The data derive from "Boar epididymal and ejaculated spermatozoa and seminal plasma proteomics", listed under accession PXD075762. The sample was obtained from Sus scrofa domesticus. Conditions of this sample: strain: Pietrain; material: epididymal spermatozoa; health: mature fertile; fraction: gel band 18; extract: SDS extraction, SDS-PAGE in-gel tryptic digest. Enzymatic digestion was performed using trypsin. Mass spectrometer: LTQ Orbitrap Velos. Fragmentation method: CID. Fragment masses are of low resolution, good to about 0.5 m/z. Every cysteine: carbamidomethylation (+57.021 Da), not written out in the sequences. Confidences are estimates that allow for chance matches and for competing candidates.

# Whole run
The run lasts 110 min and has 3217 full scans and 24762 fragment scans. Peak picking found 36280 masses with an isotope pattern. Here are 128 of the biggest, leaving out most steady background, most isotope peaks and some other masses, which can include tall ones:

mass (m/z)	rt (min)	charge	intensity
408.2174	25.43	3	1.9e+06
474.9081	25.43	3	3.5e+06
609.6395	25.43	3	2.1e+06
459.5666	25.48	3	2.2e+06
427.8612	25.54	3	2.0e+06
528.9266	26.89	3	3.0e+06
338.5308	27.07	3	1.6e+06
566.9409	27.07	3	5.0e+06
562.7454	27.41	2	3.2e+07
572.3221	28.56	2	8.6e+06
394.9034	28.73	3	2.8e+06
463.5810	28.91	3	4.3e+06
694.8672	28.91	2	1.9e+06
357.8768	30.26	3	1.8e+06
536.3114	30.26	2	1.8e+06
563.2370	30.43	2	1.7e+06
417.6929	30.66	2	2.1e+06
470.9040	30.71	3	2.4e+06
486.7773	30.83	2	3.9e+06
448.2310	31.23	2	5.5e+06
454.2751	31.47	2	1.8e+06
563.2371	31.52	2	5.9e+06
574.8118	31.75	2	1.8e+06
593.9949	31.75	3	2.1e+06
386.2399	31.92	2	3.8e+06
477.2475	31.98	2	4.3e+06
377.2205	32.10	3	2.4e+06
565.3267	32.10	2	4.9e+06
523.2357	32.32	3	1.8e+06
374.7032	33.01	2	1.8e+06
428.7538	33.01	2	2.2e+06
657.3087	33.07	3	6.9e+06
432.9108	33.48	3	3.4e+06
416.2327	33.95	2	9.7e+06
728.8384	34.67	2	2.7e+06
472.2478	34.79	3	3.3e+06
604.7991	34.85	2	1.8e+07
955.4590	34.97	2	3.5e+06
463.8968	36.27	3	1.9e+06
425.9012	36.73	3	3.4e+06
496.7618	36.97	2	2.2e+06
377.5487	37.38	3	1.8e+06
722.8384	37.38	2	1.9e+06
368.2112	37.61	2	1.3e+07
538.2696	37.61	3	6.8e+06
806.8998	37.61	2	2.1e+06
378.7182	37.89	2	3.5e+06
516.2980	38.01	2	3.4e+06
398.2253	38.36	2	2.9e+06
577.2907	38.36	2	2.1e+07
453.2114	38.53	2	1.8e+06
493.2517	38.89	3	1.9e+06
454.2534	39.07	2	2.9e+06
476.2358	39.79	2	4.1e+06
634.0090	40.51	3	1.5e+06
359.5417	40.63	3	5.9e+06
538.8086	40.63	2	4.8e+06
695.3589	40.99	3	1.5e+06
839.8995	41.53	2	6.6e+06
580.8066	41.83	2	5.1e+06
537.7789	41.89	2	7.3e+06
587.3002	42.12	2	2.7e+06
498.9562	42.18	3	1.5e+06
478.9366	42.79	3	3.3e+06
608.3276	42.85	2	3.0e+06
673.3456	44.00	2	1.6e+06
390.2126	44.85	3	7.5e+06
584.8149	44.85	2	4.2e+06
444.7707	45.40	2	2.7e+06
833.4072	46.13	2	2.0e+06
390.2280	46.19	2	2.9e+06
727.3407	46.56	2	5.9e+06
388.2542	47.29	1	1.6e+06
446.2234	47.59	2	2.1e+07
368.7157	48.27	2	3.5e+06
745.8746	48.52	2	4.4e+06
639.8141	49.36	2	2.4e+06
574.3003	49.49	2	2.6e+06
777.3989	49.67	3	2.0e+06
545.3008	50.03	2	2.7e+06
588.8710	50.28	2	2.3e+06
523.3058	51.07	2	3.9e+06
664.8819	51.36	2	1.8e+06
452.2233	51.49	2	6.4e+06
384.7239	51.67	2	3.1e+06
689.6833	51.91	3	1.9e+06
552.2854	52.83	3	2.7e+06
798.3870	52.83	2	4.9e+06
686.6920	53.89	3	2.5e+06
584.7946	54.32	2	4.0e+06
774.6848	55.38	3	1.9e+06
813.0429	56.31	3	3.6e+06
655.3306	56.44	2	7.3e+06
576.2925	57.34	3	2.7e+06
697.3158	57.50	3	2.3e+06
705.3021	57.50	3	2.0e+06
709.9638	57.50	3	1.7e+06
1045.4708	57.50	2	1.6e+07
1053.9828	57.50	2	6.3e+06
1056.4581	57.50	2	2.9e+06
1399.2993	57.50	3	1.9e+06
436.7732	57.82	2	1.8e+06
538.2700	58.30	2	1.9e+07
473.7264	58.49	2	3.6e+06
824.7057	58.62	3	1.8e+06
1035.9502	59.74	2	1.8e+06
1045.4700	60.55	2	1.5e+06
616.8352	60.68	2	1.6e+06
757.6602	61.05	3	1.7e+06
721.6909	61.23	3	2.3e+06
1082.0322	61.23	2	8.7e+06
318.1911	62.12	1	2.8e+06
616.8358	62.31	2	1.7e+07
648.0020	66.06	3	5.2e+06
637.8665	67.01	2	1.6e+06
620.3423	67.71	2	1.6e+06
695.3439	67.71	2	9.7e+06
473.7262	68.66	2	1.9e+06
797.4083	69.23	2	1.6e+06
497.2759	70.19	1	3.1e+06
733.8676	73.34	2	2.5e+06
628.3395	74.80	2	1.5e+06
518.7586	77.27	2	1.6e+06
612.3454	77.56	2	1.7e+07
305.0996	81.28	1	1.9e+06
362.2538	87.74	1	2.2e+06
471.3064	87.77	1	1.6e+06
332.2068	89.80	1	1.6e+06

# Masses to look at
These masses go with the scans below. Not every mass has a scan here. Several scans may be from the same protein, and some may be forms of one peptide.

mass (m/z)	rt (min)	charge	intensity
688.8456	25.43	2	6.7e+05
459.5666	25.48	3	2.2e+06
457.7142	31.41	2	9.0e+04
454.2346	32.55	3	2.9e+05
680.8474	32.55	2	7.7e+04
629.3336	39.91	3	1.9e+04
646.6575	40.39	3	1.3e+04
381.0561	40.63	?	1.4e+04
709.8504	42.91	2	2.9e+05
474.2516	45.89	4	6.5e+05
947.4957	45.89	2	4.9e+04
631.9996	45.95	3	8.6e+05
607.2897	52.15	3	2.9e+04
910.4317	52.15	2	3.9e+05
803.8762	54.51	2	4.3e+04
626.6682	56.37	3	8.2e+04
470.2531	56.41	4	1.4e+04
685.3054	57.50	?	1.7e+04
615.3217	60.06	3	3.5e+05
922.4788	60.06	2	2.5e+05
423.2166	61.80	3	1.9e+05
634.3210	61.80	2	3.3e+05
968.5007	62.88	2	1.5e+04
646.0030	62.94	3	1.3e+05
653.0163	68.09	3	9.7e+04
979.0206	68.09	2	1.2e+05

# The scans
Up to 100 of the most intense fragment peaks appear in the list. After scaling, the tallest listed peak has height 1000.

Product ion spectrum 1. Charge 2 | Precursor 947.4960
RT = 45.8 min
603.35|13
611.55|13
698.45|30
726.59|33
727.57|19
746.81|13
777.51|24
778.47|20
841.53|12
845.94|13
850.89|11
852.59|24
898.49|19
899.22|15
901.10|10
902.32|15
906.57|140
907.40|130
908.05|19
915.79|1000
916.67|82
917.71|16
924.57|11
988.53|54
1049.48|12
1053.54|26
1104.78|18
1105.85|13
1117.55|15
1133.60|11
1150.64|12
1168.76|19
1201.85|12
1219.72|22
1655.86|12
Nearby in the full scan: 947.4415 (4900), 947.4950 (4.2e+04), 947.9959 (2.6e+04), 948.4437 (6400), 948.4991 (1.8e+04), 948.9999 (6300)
Proposed peptide: VQNIRDM[Oxidation]DELKTFLR - very likely
Source protein: Thioredoxin domain-containing protein 8 (TXNDC8, A0A8D0J108)
Assignments: y6 777.51; y7 906.57; b6 726.59; b8 988.53; b9 1117.55; a6 698.45; b6 isotope 727.57

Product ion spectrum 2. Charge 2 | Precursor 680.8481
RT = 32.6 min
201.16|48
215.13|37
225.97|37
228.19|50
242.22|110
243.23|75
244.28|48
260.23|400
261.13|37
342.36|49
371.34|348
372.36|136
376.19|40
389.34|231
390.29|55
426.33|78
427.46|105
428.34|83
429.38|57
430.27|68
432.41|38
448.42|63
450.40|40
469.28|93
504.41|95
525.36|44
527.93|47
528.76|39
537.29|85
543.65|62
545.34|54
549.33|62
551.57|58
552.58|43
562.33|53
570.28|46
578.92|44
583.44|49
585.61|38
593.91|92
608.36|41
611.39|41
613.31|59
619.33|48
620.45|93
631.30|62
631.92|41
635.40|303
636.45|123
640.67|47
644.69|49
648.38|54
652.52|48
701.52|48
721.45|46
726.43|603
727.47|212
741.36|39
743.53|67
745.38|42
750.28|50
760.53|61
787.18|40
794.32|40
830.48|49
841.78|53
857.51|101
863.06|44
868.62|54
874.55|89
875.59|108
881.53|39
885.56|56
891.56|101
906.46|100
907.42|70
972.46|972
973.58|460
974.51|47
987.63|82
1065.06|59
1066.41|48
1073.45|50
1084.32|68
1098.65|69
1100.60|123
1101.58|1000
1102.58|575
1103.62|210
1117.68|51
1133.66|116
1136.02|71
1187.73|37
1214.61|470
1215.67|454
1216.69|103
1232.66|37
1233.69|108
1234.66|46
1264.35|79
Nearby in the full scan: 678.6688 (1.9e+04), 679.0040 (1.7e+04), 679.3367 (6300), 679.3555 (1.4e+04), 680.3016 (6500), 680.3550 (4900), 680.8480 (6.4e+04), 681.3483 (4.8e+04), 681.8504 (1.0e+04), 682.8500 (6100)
Proposed peptide: VQNIRDMDELK - near certain
Source protein: Thioredoxin domain-containing protein 8 (TXNDC8, A0A8D0J108)
Assignments: y2 260.23; y3 389.34; y4 504.41; y5 635.40; y7 906.46; y9 1133.66; b2 228.19; b3 342.36; b5 611.39; b6 726.43; b7 857.51; b8 972.46; b9 1101.58; b10 1214.61; y2-H2O 242.22; a4 427.46; a5 583.44; y3 isotope 390.29; y5 isotope 636.45; b6 isotope 727.47; y7 isotope 907.42; b8 isotope 973.58; b9 isotope 1102.58; b10 isotope 1215.67

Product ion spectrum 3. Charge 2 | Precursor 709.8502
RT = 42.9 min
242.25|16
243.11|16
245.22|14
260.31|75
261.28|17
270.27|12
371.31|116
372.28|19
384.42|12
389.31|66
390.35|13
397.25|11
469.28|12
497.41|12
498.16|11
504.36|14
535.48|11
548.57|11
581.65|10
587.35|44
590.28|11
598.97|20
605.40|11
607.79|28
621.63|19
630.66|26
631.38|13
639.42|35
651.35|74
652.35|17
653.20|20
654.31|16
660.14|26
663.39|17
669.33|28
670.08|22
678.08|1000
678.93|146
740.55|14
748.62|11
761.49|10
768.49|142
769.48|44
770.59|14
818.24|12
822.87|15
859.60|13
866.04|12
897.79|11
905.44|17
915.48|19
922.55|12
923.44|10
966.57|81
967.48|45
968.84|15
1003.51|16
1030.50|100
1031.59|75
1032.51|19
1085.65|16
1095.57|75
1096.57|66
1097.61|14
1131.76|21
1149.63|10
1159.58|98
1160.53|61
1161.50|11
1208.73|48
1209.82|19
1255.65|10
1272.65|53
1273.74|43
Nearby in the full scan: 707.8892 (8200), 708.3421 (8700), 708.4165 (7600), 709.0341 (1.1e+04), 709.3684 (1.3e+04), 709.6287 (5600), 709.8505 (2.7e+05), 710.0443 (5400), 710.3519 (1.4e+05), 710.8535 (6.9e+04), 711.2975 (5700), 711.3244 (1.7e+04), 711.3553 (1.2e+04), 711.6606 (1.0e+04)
Against scan 2, this peptide measures about 58.00 Da heavier. Shared peaks include scan 2's y2 and y3. Shifted by that mass: that scan's b8 to 1030.50, b9 to 1159.58, b10 to 1272.65.
Proposed peptide: [Acetyl]-VQNIRDM[Oxidation]DELK - near certain
Source protein: Thioredoxin domain-containing protein 8 (TXNDC8, A0A8D0J108)
Assignments: y2 260.31; y3 389.31; y5 651.35; y10++ 639.42; b6 768.49; b8 1030.50; b9 1159.58; b10 1272.65; y3-H2O 371.31; y3 isotope 390.35; y5 isotope 652.35; b6 isotope 769.48; b8 isotope 1031.59; b9 isotope 1160.53; b10 isotope 1273.74

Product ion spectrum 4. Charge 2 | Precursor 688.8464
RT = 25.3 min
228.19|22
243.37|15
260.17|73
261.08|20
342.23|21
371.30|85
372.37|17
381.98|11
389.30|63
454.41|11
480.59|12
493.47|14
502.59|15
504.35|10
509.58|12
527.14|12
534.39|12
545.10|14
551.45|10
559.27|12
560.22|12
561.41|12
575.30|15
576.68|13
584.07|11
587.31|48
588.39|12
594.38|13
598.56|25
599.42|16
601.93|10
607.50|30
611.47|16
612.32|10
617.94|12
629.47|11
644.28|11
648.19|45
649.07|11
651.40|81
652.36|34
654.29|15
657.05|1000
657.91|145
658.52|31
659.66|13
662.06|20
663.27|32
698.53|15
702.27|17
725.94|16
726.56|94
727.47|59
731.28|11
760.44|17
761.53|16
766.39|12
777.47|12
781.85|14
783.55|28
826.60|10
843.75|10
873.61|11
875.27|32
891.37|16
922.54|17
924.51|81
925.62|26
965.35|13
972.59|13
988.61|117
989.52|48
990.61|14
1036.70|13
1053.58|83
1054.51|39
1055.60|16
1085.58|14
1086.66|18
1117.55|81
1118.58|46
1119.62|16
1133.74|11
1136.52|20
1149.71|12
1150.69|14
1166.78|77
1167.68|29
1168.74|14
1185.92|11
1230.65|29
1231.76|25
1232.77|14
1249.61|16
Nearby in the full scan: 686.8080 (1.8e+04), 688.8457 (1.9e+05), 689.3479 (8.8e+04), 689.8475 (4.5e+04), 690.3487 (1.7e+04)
Against scan 2, the neutral mass is about 16.00 Da heavier. Shared peaks include that scan's b2, b3, b6, y2 and y3. Shifted by that mass: scan 2's b8 to 988.61, b9 to 1117.55, b10 to 1230.65, y5 to 651.40.
Proposed peptide: VQNIRDM[Oxidation]DELK - near certain
Source protein: Thioredoxin domain-containing protein 8 (TXNDC8, A0A8D0J108)
Assignments: y2 260.17; y3 389.30; y5 651.40; b2 228.19; b3 342.23; b6 726.56; b8 988.61; b9 1117.55; b10 1230.65; y3-H2O 371.30; y3-H2O isotope 372.37; y5 isotope 652.36; b8 isotope 989.52; b9 isotope 1118.58; b10 isotope 1231.76

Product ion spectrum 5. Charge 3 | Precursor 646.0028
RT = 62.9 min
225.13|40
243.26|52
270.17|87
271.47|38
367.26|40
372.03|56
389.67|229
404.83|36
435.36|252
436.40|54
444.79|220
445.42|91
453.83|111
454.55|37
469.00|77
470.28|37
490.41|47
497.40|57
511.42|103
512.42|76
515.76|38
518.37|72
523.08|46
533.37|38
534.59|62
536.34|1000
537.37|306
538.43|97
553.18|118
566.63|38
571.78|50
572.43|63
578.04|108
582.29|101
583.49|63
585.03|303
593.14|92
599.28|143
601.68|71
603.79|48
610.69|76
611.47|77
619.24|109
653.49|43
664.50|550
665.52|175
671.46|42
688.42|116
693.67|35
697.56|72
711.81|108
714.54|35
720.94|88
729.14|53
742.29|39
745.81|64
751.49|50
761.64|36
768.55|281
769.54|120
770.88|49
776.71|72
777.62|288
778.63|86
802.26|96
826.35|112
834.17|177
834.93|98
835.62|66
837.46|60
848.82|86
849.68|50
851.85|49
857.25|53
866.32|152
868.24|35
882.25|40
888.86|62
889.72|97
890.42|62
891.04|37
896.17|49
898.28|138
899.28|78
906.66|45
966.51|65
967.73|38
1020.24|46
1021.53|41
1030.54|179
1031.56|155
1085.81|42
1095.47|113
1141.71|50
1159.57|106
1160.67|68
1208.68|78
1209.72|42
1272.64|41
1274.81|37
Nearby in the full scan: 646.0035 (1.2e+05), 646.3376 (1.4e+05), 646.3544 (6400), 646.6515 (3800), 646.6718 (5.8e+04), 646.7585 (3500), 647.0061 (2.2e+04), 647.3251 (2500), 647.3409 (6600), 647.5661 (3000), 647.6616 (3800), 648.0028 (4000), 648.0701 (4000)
Against scan 1, this peptide measures about 42.01 Da heavier. Recurring here: that scan's y6 and y7. Shifted by that mass: that scan's b6 to 768.55, b8 to 1030.54, b9 to 1159.57.
Proposed peptide: [Acetyl]-VQNIRDM[Oxidation]DELKTFLR - near certain
Source protein: Thioredoxin domain-containing protein 8 (TXNDC8, A0A8D0J108)
Assignments: y3 435.36; y4 536.34; y5 664.50; y6 777.62; y7 906.66; y7++ 453.83; y8++ 511.42; y9++ 585.03; y13++ 834.17; y14++ 898.28; y14+++ 599.28; b2 270.17; b4 497.40; b5 653.49; b6 768.55; b8 1030.54; b8++ 515.76; b9 1159.57; b10 1272.64; y7-H2O++ 444.79; b3-NH3 367.26; y3 isotope 436.40; y4 isotope 537.37; y5 isotope 665.52; b6 isotope 769.54; y6 isotope 778.63; b9 isotope 1160.67

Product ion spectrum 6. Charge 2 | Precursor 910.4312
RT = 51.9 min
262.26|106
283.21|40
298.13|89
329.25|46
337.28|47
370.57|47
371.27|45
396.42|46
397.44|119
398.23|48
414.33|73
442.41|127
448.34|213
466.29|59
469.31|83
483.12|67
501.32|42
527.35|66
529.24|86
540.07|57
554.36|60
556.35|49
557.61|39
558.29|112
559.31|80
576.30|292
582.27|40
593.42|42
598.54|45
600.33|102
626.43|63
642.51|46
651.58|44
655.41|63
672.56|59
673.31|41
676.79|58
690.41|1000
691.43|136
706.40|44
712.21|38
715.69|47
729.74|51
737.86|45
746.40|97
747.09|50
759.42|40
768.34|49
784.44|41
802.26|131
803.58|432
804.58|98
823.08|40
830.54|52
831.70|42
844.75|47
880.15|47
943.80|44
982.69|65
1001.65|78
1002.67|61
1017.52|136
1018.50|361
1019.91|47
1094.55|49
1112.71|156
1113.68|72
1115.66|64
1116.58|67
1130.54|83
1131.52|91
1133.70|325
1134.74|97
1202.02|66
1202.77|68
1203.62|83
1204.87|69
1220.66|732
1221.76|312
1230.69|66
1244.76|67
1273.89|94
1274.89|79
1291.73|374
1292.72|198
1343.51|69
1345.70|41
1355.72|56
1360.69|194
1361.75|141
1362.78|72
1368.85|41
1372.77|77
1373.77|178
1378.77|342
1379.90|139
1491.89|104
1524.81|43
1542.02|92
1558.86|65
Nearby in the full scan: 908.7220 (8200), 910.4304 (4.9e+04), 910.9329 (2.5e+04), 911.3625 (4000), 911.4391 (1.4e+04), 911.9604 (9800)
Proposed peptide: AAADLSASDNTLNQWSR - near certain
Source protein: Protein MENT (C4H1orf56, A0A8D0XNL4)
Assignments: y2 262.26; y3 448.34; y4 576.30; y5 690.41; y6 803.58; y8 1018.50; y9 1133.70; y10 1220.66; y11 1291.73; y12 1378.77; y13 1491.89; y13++ 746.40; b4 329.25; b5 442.41; b6 529.24; b7 600.33; b9 802.26; b11 1017.52; b12 1130.54; b13 1244.76; b14 1372.77; b15 1558.86; y5-NH3 673.31; y8-NH3 1001.65; y9-H2O 1115.66; y9-NH3 1116.58; y10-H2O 1202.77; y10-NH3 1203.62; y12-H2O 1360.69; b7-H2O 582.27; b9-H2O 784.44; b12-H2O 1112.71; b14-NH3 1355.72; a5 414.33; a6 501.32; y4-H2O or y9-H2O++ 558.29; y5 isotope 691.43; y6 isotope 804.58; y8-NH3 isotope 1002.67; y9 isotope 1134.74; y10 isotope 1221.76; y11 isotope 1292.72; y12-H2O isotope 1361.75; y12 isotope 1379.90

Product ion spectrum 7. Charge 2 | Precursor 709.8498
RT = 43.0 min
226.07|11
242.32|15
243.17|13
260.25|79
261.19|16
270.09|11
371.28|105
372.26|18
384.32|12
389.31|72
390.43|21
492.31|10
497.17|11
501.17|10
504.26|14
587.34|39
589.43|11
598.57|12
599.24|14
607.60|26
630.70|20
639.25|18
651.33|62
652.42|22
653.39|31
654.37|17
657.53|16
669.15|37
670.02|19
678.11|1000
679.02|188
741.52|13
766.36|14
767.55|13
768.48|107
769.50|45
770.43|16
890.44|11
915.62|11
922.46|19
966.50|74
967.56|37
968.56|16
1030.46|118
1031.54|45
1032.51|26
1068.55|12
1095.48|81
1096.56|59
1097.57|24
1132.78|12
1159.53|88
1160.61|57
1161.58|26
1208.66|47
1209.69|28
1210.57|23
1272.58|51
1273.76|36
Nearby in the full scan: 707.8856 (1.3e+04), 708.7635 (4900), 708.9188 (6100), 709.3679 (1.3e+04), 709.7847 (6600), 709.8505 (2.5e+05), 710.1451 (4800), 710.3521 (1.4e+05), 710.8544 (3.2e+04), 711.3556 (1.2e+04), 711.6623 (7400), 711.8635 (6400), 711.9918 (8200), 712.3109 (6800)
The same precursor as scan 3 and at about the same time. Recurring here: that scan's b6, b8, b9, b10, y2, y3 and y5.
Proposed peptide: [Acetyl]-VQNIRDM[Oxidation]DELK - near certain
Source protein: Thioredoxin domain-containing protein 8 (TXNDC8, A0A8D0J108)
Assignments: y2 260.25; y3 389.31; y4 504.26; y5 651.33; b5 653.39; b6 768.48; b8 1030.46; b9 1159.53; b10 1272.58; y3-H2O 371.28; y3 isotope 390.43; y5 isotope 652.42; b5 isotope 654.37; b6 isotope 769.50; b8 isotope 1031.54; b9 isotope 1160.61; b10 isotope 1273.76

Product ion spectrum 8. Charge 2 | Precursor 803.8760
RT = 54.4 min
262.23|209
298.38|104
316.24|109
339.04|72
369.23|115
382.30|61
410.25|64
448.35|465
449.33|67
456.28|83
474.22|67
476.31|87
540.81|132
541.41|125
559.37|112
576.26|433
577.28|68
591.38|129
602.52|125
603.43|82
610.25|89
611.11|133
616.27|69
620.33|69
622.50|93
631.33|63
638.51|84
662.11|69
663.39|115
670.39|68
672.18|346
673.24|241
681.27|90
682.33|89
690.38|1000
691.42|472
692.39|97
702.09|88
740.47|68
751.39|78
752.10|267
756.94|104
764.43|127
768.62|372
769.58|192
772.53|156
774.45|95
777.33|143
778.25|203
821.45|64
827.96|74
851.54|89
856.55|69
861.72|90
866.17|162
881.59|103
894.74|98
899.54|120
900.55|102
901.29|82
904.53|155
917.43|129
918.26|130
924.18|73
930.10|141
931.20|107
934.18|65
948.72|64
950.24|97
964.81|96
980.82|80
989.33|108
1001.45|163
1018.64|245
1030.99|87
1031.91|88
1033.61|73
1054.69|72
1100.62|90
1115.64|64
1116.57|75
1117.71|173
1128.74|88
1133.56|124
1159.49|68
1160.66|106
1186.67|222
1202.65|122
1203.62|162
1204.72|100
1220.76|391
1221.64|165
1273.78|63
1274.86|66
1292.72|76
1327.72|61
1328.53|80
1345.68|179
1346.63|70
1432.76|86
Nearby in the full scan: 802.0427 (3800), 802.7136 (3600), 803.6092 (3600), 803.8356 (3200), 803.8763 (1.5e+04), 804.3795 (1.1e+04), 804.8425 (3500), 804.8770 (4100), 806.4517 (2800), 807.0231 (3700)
Against scan 6, this peptide measures about 213.11 Da lighter. Recurring here: that scan's y2, y3, y4, y5, y8, y9 and y10. Moved by the same mass: scan 6's b6 to 316.24 (b3 here), b12 to 917.43 (b9 here), b14 to 1159.49 (b11 here), b15 to 1345.68 (b12 here).
Proposed peptide: DLSASDNTLNQWSR - near certain
Source protein: Protein MENT (C4H1orf56, A0A8D0XNL4)
Assignments: y2 262.23; y3 448.35; y4 576.26; y5 690.38; y7 904.53; y8 1018.64; y9 1133.56; y10 1220.76; b3 316.24; b5 474.22; b9 917.43; b11 1159.49; b12 1345.68; b13 1432.76; y4-NH3 559.37; y9-H2O 1115.64; y9-NH3 1116.57; y10-H2O 1202.65; y10-NH3 1203.62; y11-H2O 1273.78; b4-H2O 369.23; b5-H2O 456.28; b9-H2O 899.54; b12-H2O 1327.72; y3 isotope 449.33; y4 isotope 577.28; y5 isotope 691.42; y10-NH3 isotope 1204.72; y10 isotope 1221.64; b12 isotope 1346.63

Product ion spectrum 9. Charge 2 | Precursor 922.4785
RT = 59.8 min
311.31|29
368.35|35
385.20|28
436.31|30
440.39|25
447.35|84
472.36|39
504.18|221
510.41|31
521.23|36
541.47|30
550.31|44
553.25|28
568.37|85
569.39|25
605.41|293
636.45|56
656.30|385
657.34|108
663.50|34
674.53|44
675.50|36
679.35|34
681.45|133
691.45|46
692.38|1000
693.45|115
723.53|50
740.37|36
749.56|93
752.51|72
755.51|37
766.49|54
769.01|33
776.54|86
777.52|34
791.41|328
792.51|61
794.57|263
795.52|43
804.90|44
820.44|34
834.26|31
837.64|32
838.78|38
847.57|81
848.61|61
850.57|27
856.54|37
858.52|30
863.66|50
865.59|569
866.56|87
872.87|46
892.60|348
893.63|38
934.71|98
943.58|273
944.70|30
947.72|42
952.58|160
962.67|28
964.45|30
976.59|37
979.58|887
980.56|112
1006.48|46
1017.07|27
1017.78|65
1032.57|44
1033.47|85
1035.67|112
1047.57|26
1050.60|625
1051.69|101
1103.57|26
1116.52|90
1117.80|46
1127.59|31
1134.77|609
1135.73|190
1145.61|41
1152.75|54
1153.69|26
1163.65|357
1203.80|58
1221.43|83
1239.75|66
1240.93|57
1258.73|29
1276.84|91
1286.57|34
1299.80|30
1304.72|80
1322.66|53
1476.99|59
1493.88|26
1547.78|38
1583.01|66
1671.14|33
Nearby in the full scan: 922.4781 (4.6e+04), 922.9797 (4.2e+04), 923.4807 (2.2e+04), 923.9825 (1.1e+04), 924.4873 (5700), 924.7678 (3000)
Proposed peptide: AGPAAAELLASTVSTGGQSR - near certain
Source protein: Protein MENT (C4H1orf56, A0A8D0XNL4)
Assignments: y4 447.35; y5 504.18; y6 605.41; y7 692.38; y8 791.41; y9 892.60; y10 979.58; y11 1050.60; y12 1163.65; y13 1276.84; y15 1476.99; y18++ 858.52; b5 368.35; b7 568.37; b8 681.45; b9 794.57; b10 865.59; b11 952.58; b13 1152.75; b14 1239.75; b18 1583.01; y11-H2O 1032.57; y12-H2O 1145.61; y13-H2O 1258.73; b7-H2O 550.31; b8-H2O 663.50; b9-H2O 776.54; b10-H2O 847.57; b11-H2O 934.71; b12-H2O 1035.67; b13-H2O 1134.77; a9 766.49; b7 isotope 569.39; y7 isotope 693.45; y8 isotope 792.51; b9 isotope 795.52; b10 isotope 866.56; y9 isotope 893.63; y10 isotope 980.56; y11 isotope 1051.69; b13-H2O isotope 1135.73; b13 isotope 1153.69; b14 isotope 1240.93

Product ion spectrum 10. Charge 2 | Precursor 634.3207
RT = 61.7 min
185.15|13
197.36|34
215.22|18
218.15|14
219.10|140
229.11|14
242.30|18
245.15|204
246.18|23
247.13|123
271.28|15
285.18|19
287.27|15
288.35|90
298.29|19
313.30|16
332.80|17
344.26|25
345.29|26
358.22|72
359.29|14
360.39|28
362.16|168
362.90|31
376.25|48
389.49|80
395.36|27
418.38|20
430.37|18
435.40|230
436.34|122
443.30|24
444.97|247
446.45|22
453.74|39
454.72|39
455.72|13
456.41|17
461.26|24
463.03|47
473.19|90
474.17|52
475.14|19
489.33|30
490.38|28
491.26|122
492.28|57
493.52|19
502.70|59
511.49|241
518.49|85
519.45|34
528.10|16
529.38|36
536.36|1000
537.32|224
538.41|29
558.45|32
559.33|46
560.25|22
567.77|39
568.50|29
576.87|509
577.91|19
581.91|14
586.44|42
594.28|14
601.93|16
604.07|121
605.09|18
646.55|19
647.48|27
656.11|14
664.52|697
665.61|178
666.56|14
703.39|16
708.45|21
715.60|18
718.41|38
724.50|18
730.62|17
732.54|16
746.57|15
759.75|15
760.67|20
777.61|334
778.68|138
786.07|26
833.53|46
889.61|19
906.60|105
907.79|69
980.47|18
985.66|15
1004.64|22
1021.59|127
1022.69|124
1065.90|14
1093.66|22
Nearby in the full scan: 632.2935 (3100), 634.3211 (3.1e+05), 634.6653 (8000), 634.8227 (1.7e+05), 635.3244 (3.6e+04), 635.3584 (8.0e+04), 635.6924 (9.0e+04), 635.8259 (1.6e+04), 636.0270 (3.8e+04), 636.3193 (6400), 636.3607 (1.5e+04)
Compared with scan 1, the neutral mass is about 626.35 Da lighter. The peaks in common include that scan's y6 and y7. Moved by the same mass: that scan's b8 to 362.16 (b3 here), b9 to 491.26 (b4 here).
Proposed peptide: DMDELKTFLR - near certain
Source protein: Thioredoxin domain-containing protein 8 (TXNDC8, A0A8D0J108)
Assignments: y2 288.35; y3 435.40; y4 536.36; y5 664.52; y6 777.61; y6++ 389.49; y7 906.60; y8 1021.59; y8++ 511.49; y9++ 576.87; b2 247.13; b3 362.16; b4 491.26; b5 604.07; b7 833.53; b9 1093.66; y4-H2O 518.49; y5-NH3 647.48; y7-H2O++ 444.97; y8-NH3 1004.64; b3-H2O 344.26; b4-H2O 473.19; a2 219.10; y4 isotope 537.32; b5 isotope 605.09; y5 isotope 665.61; y6 isotope 778.68; y7 isotope 907.79

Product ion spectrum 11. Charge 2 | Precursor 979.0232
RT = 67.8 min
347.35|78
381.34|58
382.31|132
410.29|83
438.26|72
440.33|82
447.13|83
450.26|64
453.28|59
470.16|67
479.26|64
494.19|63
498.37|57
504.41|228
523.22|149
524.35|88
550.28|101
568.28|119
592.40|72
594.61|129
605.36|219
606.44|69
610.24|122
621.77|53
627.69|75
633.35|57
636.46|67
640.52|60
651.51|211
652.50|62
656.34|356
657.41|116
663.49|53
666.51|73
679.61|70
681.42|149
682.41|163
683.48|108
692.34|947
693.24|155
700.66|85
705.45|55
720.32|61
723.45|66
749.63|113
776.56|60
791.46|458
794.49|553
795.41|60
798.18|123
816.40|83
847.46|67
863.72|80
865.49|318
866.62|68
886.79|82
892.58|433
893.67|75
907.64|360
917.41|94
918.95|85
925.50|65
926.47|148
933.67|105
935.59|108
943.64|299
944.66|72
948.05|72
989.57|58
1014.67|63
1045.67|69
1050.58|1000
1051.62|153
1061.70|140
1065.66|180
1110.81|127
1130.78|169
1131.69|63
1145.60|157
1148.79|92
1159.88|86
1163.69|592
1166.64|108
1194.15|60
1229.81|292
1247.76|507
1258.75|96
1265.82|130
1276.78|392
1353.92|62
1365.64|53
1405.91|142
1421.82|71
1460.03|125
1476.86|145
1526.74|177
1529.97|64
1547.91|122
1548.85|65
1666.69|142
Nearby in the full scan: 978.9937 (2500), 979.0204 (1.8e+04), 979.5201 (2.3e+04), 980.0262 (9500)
Against scan 9, this peptide measures about 113.09 Da heavier. The peaks in common include scan 9's y6, y7, y8, y9, y11, y12, y13 and y15. Moved by the same mass: that scan's b7 to 681.42 (b8 here), b8 to 794.49 (b9 here), b9 to 907.64 (b10 here), b11 to 1065.66 (b12 here), b13 to 1265.82 (b14 here).
Proposed peptide: LAGPAAAELLASTVSTGGQSR - near certain
Source protein: Protein MENT (C4H1orf56, A0A8D0XNL4)
Assignments: y5 504.41; y6 605.36; y7 692.34; y8 791.46; y9 892.58; y11 1050.58; y12 1163.69; y13 1276.78; y14 1405.91; y15 1476.86; y16 1547.91; b5 410.29; b8 681.42; b9 794.49; b10 907.64; b12 1065.66; b13 1166.64; b14 1265.82; y13-H2O 1258.75; y16-H2O 1529.97; b8-H2O 663.49; b9-H2O 776.56; b13-H2O 1148.79; b14-H2O 1247.76; a5 382.31; a6 453.28; y6 isotope 606.44; y7 isotope 693.24; b9 isotope 795.41; y9 isotope 893.67; y11 isotope 1051.62; y16 isotope 1548.85

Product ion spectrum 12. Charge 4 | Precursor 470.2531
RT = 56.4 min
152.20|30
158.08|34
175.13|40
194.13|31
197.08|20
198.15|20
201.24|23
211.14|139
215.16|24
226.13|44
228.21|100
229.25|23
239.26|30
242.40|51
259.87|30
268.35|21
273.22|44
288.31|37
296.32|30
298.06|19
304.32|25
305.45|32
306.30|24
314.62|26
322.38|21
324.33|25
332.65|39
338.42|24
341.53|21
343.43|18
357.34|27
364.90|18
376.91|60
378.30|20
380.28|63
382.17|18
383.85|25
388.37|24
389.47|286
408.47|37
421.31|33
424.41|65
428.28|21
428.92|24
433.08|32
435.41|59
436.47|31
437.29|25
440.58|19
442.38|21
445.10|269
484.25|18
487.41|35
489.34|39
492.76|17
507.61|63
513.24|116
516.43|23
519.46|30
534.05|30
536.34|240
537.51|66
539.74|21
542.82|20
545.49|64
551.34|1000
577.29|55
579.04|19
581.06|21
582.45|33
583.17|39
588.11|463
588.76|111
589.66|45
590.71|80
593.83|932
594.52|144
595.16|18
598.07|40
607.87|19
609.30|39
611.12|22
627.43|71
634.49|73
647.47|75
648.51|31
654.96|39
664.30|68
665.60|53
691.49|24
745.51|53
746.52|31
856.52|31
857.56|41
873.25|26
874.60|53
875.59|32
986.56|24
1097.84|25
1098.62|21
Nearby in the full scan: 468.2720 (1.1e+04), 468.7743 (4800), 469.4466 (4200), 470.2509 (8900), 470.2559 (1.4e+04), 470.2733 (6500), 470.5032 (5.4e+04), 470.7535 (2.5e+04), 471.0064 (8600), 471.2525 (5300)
Relative to scan 10, this peptide measures about 610.36 Da heavier. Recurring here: that scan's y2, y3, y4 and y6++. Moved by the same mass: that scan's b2 to 857.56 (b7 here).
Proposed peptide: VQNIRDMDELKTFLR - near certain
Source protein: Thioredoxin domain-containing protein 8 (TXNDC8, A0A8D0J108)
Assignments: y1 175.13; y2 288.31; y3 435.41; y4 536.34; y6++ 389.47; y12+++ 513.24; y14+++ 593.83; b2 228.21; b7 857.56; y7-H2O++ 445.10; b2-NH3 211.14; b5-NH3 594.52; b9++ or y13+++ 551.34; y14-H2O+++ or y14-NH3+++ 588.11; y4 isotope 537.51

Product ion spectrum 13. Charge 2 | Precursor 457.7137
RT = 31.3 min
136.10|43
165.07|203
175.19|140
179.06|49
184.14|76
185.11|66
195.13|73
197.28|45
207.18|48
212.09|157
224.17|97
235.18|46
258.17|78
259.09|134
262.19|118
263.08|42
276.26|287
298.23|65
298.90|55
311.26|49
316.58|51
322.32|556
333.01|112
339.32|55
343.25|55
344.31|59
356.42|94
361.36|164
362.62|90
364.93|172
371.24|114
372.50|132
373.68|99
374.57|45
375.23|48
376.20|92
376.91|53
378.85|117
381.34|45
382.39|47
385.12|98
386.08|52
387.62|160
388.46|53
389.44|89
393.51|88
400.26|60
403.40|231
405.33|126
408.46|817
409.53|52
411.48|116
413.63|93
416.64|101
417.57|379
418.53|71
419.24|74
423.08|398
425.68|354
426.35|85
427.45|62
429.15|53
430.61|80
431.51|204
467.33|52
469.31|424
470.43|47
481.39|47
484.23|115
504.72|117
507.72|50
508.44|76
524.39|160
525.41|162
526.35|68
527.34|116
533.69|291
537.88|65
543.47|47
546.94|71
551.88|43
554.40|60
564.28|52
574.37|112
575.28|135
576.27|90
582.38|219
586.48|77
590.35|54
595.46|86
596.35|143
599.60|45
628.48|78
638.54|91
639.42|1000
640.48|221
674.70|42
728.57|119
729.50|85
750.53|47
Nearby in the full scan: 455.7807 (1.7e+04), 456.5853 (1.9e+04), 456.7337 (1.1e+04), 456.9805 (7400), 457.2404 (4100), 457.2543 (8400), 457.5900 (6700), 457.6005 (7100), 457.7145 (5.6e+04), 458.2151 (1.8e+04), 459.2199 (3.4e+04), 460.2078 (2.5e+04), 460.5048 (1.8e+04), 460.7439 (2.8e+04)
Proposed peptide: M[Oxidation]QGLM[Oxidation]FR - likely
Source protein: Protein FAM136A (A0A8D1UHR6), if the peptide is right
Assignments: y1 175.19; y2 322.32; y3 469.31; y4 582.38; y5 639.42; b2 276.26; b2-H2O 258.17; b2-NH3 259.09; b5-H2O 575.28; y3 isotope 470.43; y5 isotope 640.48

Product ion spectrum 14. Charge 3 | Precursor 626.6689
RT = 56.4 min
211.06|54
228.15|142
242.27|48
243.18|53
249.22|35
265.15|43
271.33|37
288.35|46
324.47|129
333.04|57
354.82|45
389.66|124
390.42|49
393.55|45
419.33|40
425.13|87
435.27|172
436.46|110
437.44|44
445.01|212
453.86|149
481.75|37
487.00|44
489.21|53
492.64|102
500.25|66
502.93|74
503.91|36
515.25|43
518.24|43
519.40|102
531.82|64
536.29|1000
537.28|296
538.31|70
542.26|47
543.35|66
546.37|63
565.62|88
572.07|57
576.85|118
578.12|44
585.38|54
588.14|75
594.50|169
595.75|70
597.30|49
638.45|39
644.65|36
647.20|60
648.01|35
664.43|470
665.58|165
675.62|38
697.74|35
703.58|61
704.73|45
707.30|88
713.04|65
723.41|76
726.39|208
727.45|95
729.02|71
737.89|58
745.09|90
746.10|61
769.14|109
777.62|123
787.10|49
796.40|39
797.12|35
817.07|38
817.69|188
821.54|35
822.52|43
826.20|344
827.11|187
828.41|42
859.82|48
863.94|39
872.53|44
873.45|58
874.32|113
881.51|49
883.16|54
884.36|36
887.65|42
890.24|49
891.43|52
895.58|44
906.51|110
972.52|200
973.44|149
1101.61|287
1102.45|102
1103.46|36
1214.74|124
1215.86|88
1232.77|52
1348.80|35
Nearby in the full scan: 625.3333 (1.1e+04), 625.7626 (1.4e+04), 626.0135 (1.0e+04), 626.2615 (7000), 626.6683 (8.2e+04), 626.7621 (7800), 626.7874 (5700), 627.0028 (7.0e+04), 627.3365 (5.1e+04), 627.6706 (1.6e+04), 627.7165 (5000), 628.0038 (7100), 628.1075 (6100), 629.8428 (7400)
Same neutral mass as scan 12, in a different charge state and at about the same time. The peaks in common include that scan's b2, y2, y3 and y4.
Proposed peptide: VQNIRDMDELKTFLR - near certain
Source protein: Thioredoxin domain-containing protein 8 (TXNDC8, A0A8D0J108)
Assignments: y2 288.35; y3 435.27; y4 536.29; y5 664.43; y6 777.62; y7 906.51; y7++ 453.86; y9++ 576.85; y12++ 769.14; y13++ 826.20; b2 228.15; b6 726.39; b8 972.52; b9 1101.61; b10 1214.74; y4-NH3 519.40; y7-H2O++ 445.01; y4 isotope 537.28; y5 isotope 665.58; b6 isotope 727.45; b8 isotope 973.44; b9 isotope 1102.45; b10 isotope 1215.86

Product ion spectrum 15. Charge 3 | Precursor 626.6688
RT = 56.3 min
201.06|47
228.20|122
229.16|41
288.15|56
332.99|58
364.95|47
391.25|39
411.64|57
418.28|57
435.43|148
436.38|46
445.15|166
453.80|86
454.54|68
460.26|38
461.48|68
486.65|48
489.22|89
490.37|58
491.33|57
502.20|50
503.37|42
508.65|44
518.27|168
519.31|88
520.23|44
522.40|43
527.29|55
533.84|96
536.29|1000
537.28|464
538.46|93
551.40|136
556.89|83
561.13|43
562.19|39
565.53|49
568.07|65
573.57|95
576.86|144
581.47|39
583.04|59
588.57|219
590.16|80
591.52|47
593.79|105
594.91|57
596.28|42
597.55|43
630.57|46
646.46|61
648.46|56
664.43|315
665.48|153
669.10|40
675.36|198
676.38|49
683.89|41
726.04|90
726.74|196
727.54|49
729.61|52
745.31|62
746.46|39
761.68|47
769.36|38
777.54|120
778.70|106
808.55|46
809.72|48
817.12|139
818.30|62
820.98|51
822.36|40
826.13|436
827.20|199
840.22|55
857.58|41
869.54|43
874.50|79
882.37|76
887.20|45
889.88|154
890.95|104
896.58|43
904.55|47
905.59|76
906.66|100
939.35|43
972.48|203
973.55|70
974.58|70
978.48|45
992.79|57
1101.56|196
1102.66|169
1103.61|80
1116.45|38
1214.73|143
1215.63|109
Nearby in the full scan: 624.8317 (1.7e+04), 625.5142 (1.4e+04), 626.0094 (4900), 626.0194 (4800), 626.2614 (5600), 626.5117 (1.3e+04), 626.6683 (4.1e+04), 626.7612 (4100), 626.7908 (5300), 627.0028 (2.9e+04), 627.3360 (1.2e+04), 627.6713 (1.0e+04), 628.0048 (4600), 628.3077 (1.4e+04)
The same precursor as scan 14 and at about the same time. Shared peaks include scan 14's y3, y4, y5, y6, y7, y7++, y9++ and y13++.
Proposed peptide: VQNIRDMDELKTFLR - near certain
Source protein: Thioredoxin domain-containing protein 8 (TXNDC8, A0A8D0J108)
Assignments: y3 435.43; y4 536.29; y5 664.43; y6 777.54; y7 906.66; y7++ 453.80; y9++ 576.86; y13++ 826.13; y14++ 889.88; y14+++ 593.79; b2 228.20; b7 857.58; b8 972.48; b9 1101.56; b10 1214.73; y3-NH3 418.28; y4-H2O 518.27; y5-H2O 646.46; y13-H2O++ 817.12; b9++ or y13+++ 551.40; y3 isotope 436.38; y4 isotope 537.28; y5 isotope 665.48; b8 isotope 973.55; b9 isotope 1102.66; b10 isotope 1215.63

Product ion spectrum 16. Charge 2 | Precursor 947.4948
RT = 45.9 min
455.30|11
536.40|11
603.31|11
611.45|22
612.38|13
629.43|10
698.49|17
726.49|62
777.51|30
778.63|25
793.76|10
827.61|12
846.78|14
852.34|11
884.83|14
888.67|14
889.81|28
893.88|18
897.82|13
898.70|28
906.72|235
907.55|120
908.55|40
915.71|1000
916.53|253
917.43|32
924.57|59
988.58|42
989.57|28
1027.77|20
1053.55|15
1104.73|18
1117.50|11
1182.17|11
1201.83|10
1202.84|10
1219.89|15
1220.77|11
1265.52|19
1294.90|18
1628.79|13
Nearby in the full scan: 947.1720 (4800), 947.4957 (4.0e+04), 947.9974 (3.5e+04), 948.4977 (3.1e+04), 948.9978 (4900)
Same precursor as scan 1 and at about the same time. Recurring here: scan 1's b6, b8, y6 and y7.
Proposed peptide: VQNIRDM[Oxidation]DELKTFLR - near certain
Source protein: Thioredoxin domain-containing protein 8 (TXNDC8, A0A8D0J108)
Assignments: y4 536.40; y6 777.51; y7 906.72; b5 611.45; b6 726.49; b8 988.58; y7 isotope 907.55; b8 isotope 989.57

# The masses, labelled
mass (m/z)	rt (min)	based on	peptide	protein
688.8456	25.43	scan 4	VQNIRDM[Oxidation]DELK	TXNDC8
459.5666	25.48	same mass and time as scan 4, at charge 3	VQNIRDM[Oxidation]DELK	TXNDC8
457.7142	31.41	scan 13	M[Oxidation]QGLM[Oxidation]FR (uncertain)	Protein FAM136A (A0A8D1UHR6), if the peptide is right
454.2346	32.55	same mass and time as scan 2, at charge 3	VQNIRDMDELK	TXNDC8
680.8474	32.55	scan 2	VQNIRDMDELK	TXNDC8
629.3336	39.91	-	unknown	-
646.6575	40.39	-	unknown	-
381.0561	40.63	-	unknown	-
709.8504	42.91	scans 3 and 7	[Acetyl]-VQNIRDM[Oxidation]DELK	TXNDC8
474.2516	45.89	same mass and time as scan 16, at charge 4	VQNIRDM[Oxidation]DELKTFLR	TXNDC8
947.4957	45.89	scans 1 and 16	VQNIRDM[Oxidation]DELKTFLR	TXNDC8
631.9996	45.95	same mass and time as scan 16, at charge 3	VQNIRDM[Oxidation]DELKTFLR	TXNDC8
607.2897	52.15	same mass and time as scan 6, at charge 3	AAADLSASDNTLNQWSR	C4H1orf56
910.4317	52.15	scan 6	AAADLSASDNTLNQWSR	C4H1orf56
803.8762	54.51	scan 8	DLSASDNTLNQWSR	C4H1orf56
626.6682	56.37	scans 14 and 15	VQNIRDMDELKTFLR	TXNDC8
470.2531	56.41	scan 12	VQNIRDMDELKTFLR	TXNDC8
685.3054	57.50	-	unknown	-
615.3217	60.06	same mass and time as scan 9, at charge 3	AGPAAAELLASTVSTGGQSR	C4H1orf56
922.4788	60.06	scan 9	AGPAAAELLASTVSTGGQSR	C4H1orf56
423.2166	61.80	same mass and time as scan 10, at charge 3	DMDELKTFLR	TXNDC8
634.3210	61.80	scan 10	DMDELKTFLR	TXNDC8
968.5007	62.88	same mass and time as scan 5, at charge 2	[Acetyl]-VQNIRDM[Oxidation]DELKTFLR	TXNDC8
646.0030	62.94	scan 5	[Acetyl]-VQNIRDM[Oxidation]DELKTFLR	TXNDC8
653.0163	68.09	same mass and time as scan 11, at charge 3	LAGPAAAELLASTVSTGGQSR	C4H1orf56
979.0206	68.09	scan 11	LAGPAAAELLASTVSTGGQSR	C4H1orf56

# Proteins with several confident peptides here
- Scans 1, 2, 3, 4, 5, 7, 10, 12, 14, 15 and 16: 3 peptides of Thioredoxin domain-containing protein 8 (TXNDC8, A0A8D0J108). These scans cover residues 2-16 of its 127 residues.
- Scans 6, 8, 9 and 11: 4 peptides of Protein MENT (C4H1orf56, A0A8D0XNL4). These scans cover residues 77-97 and 160-176 of its 349 residues.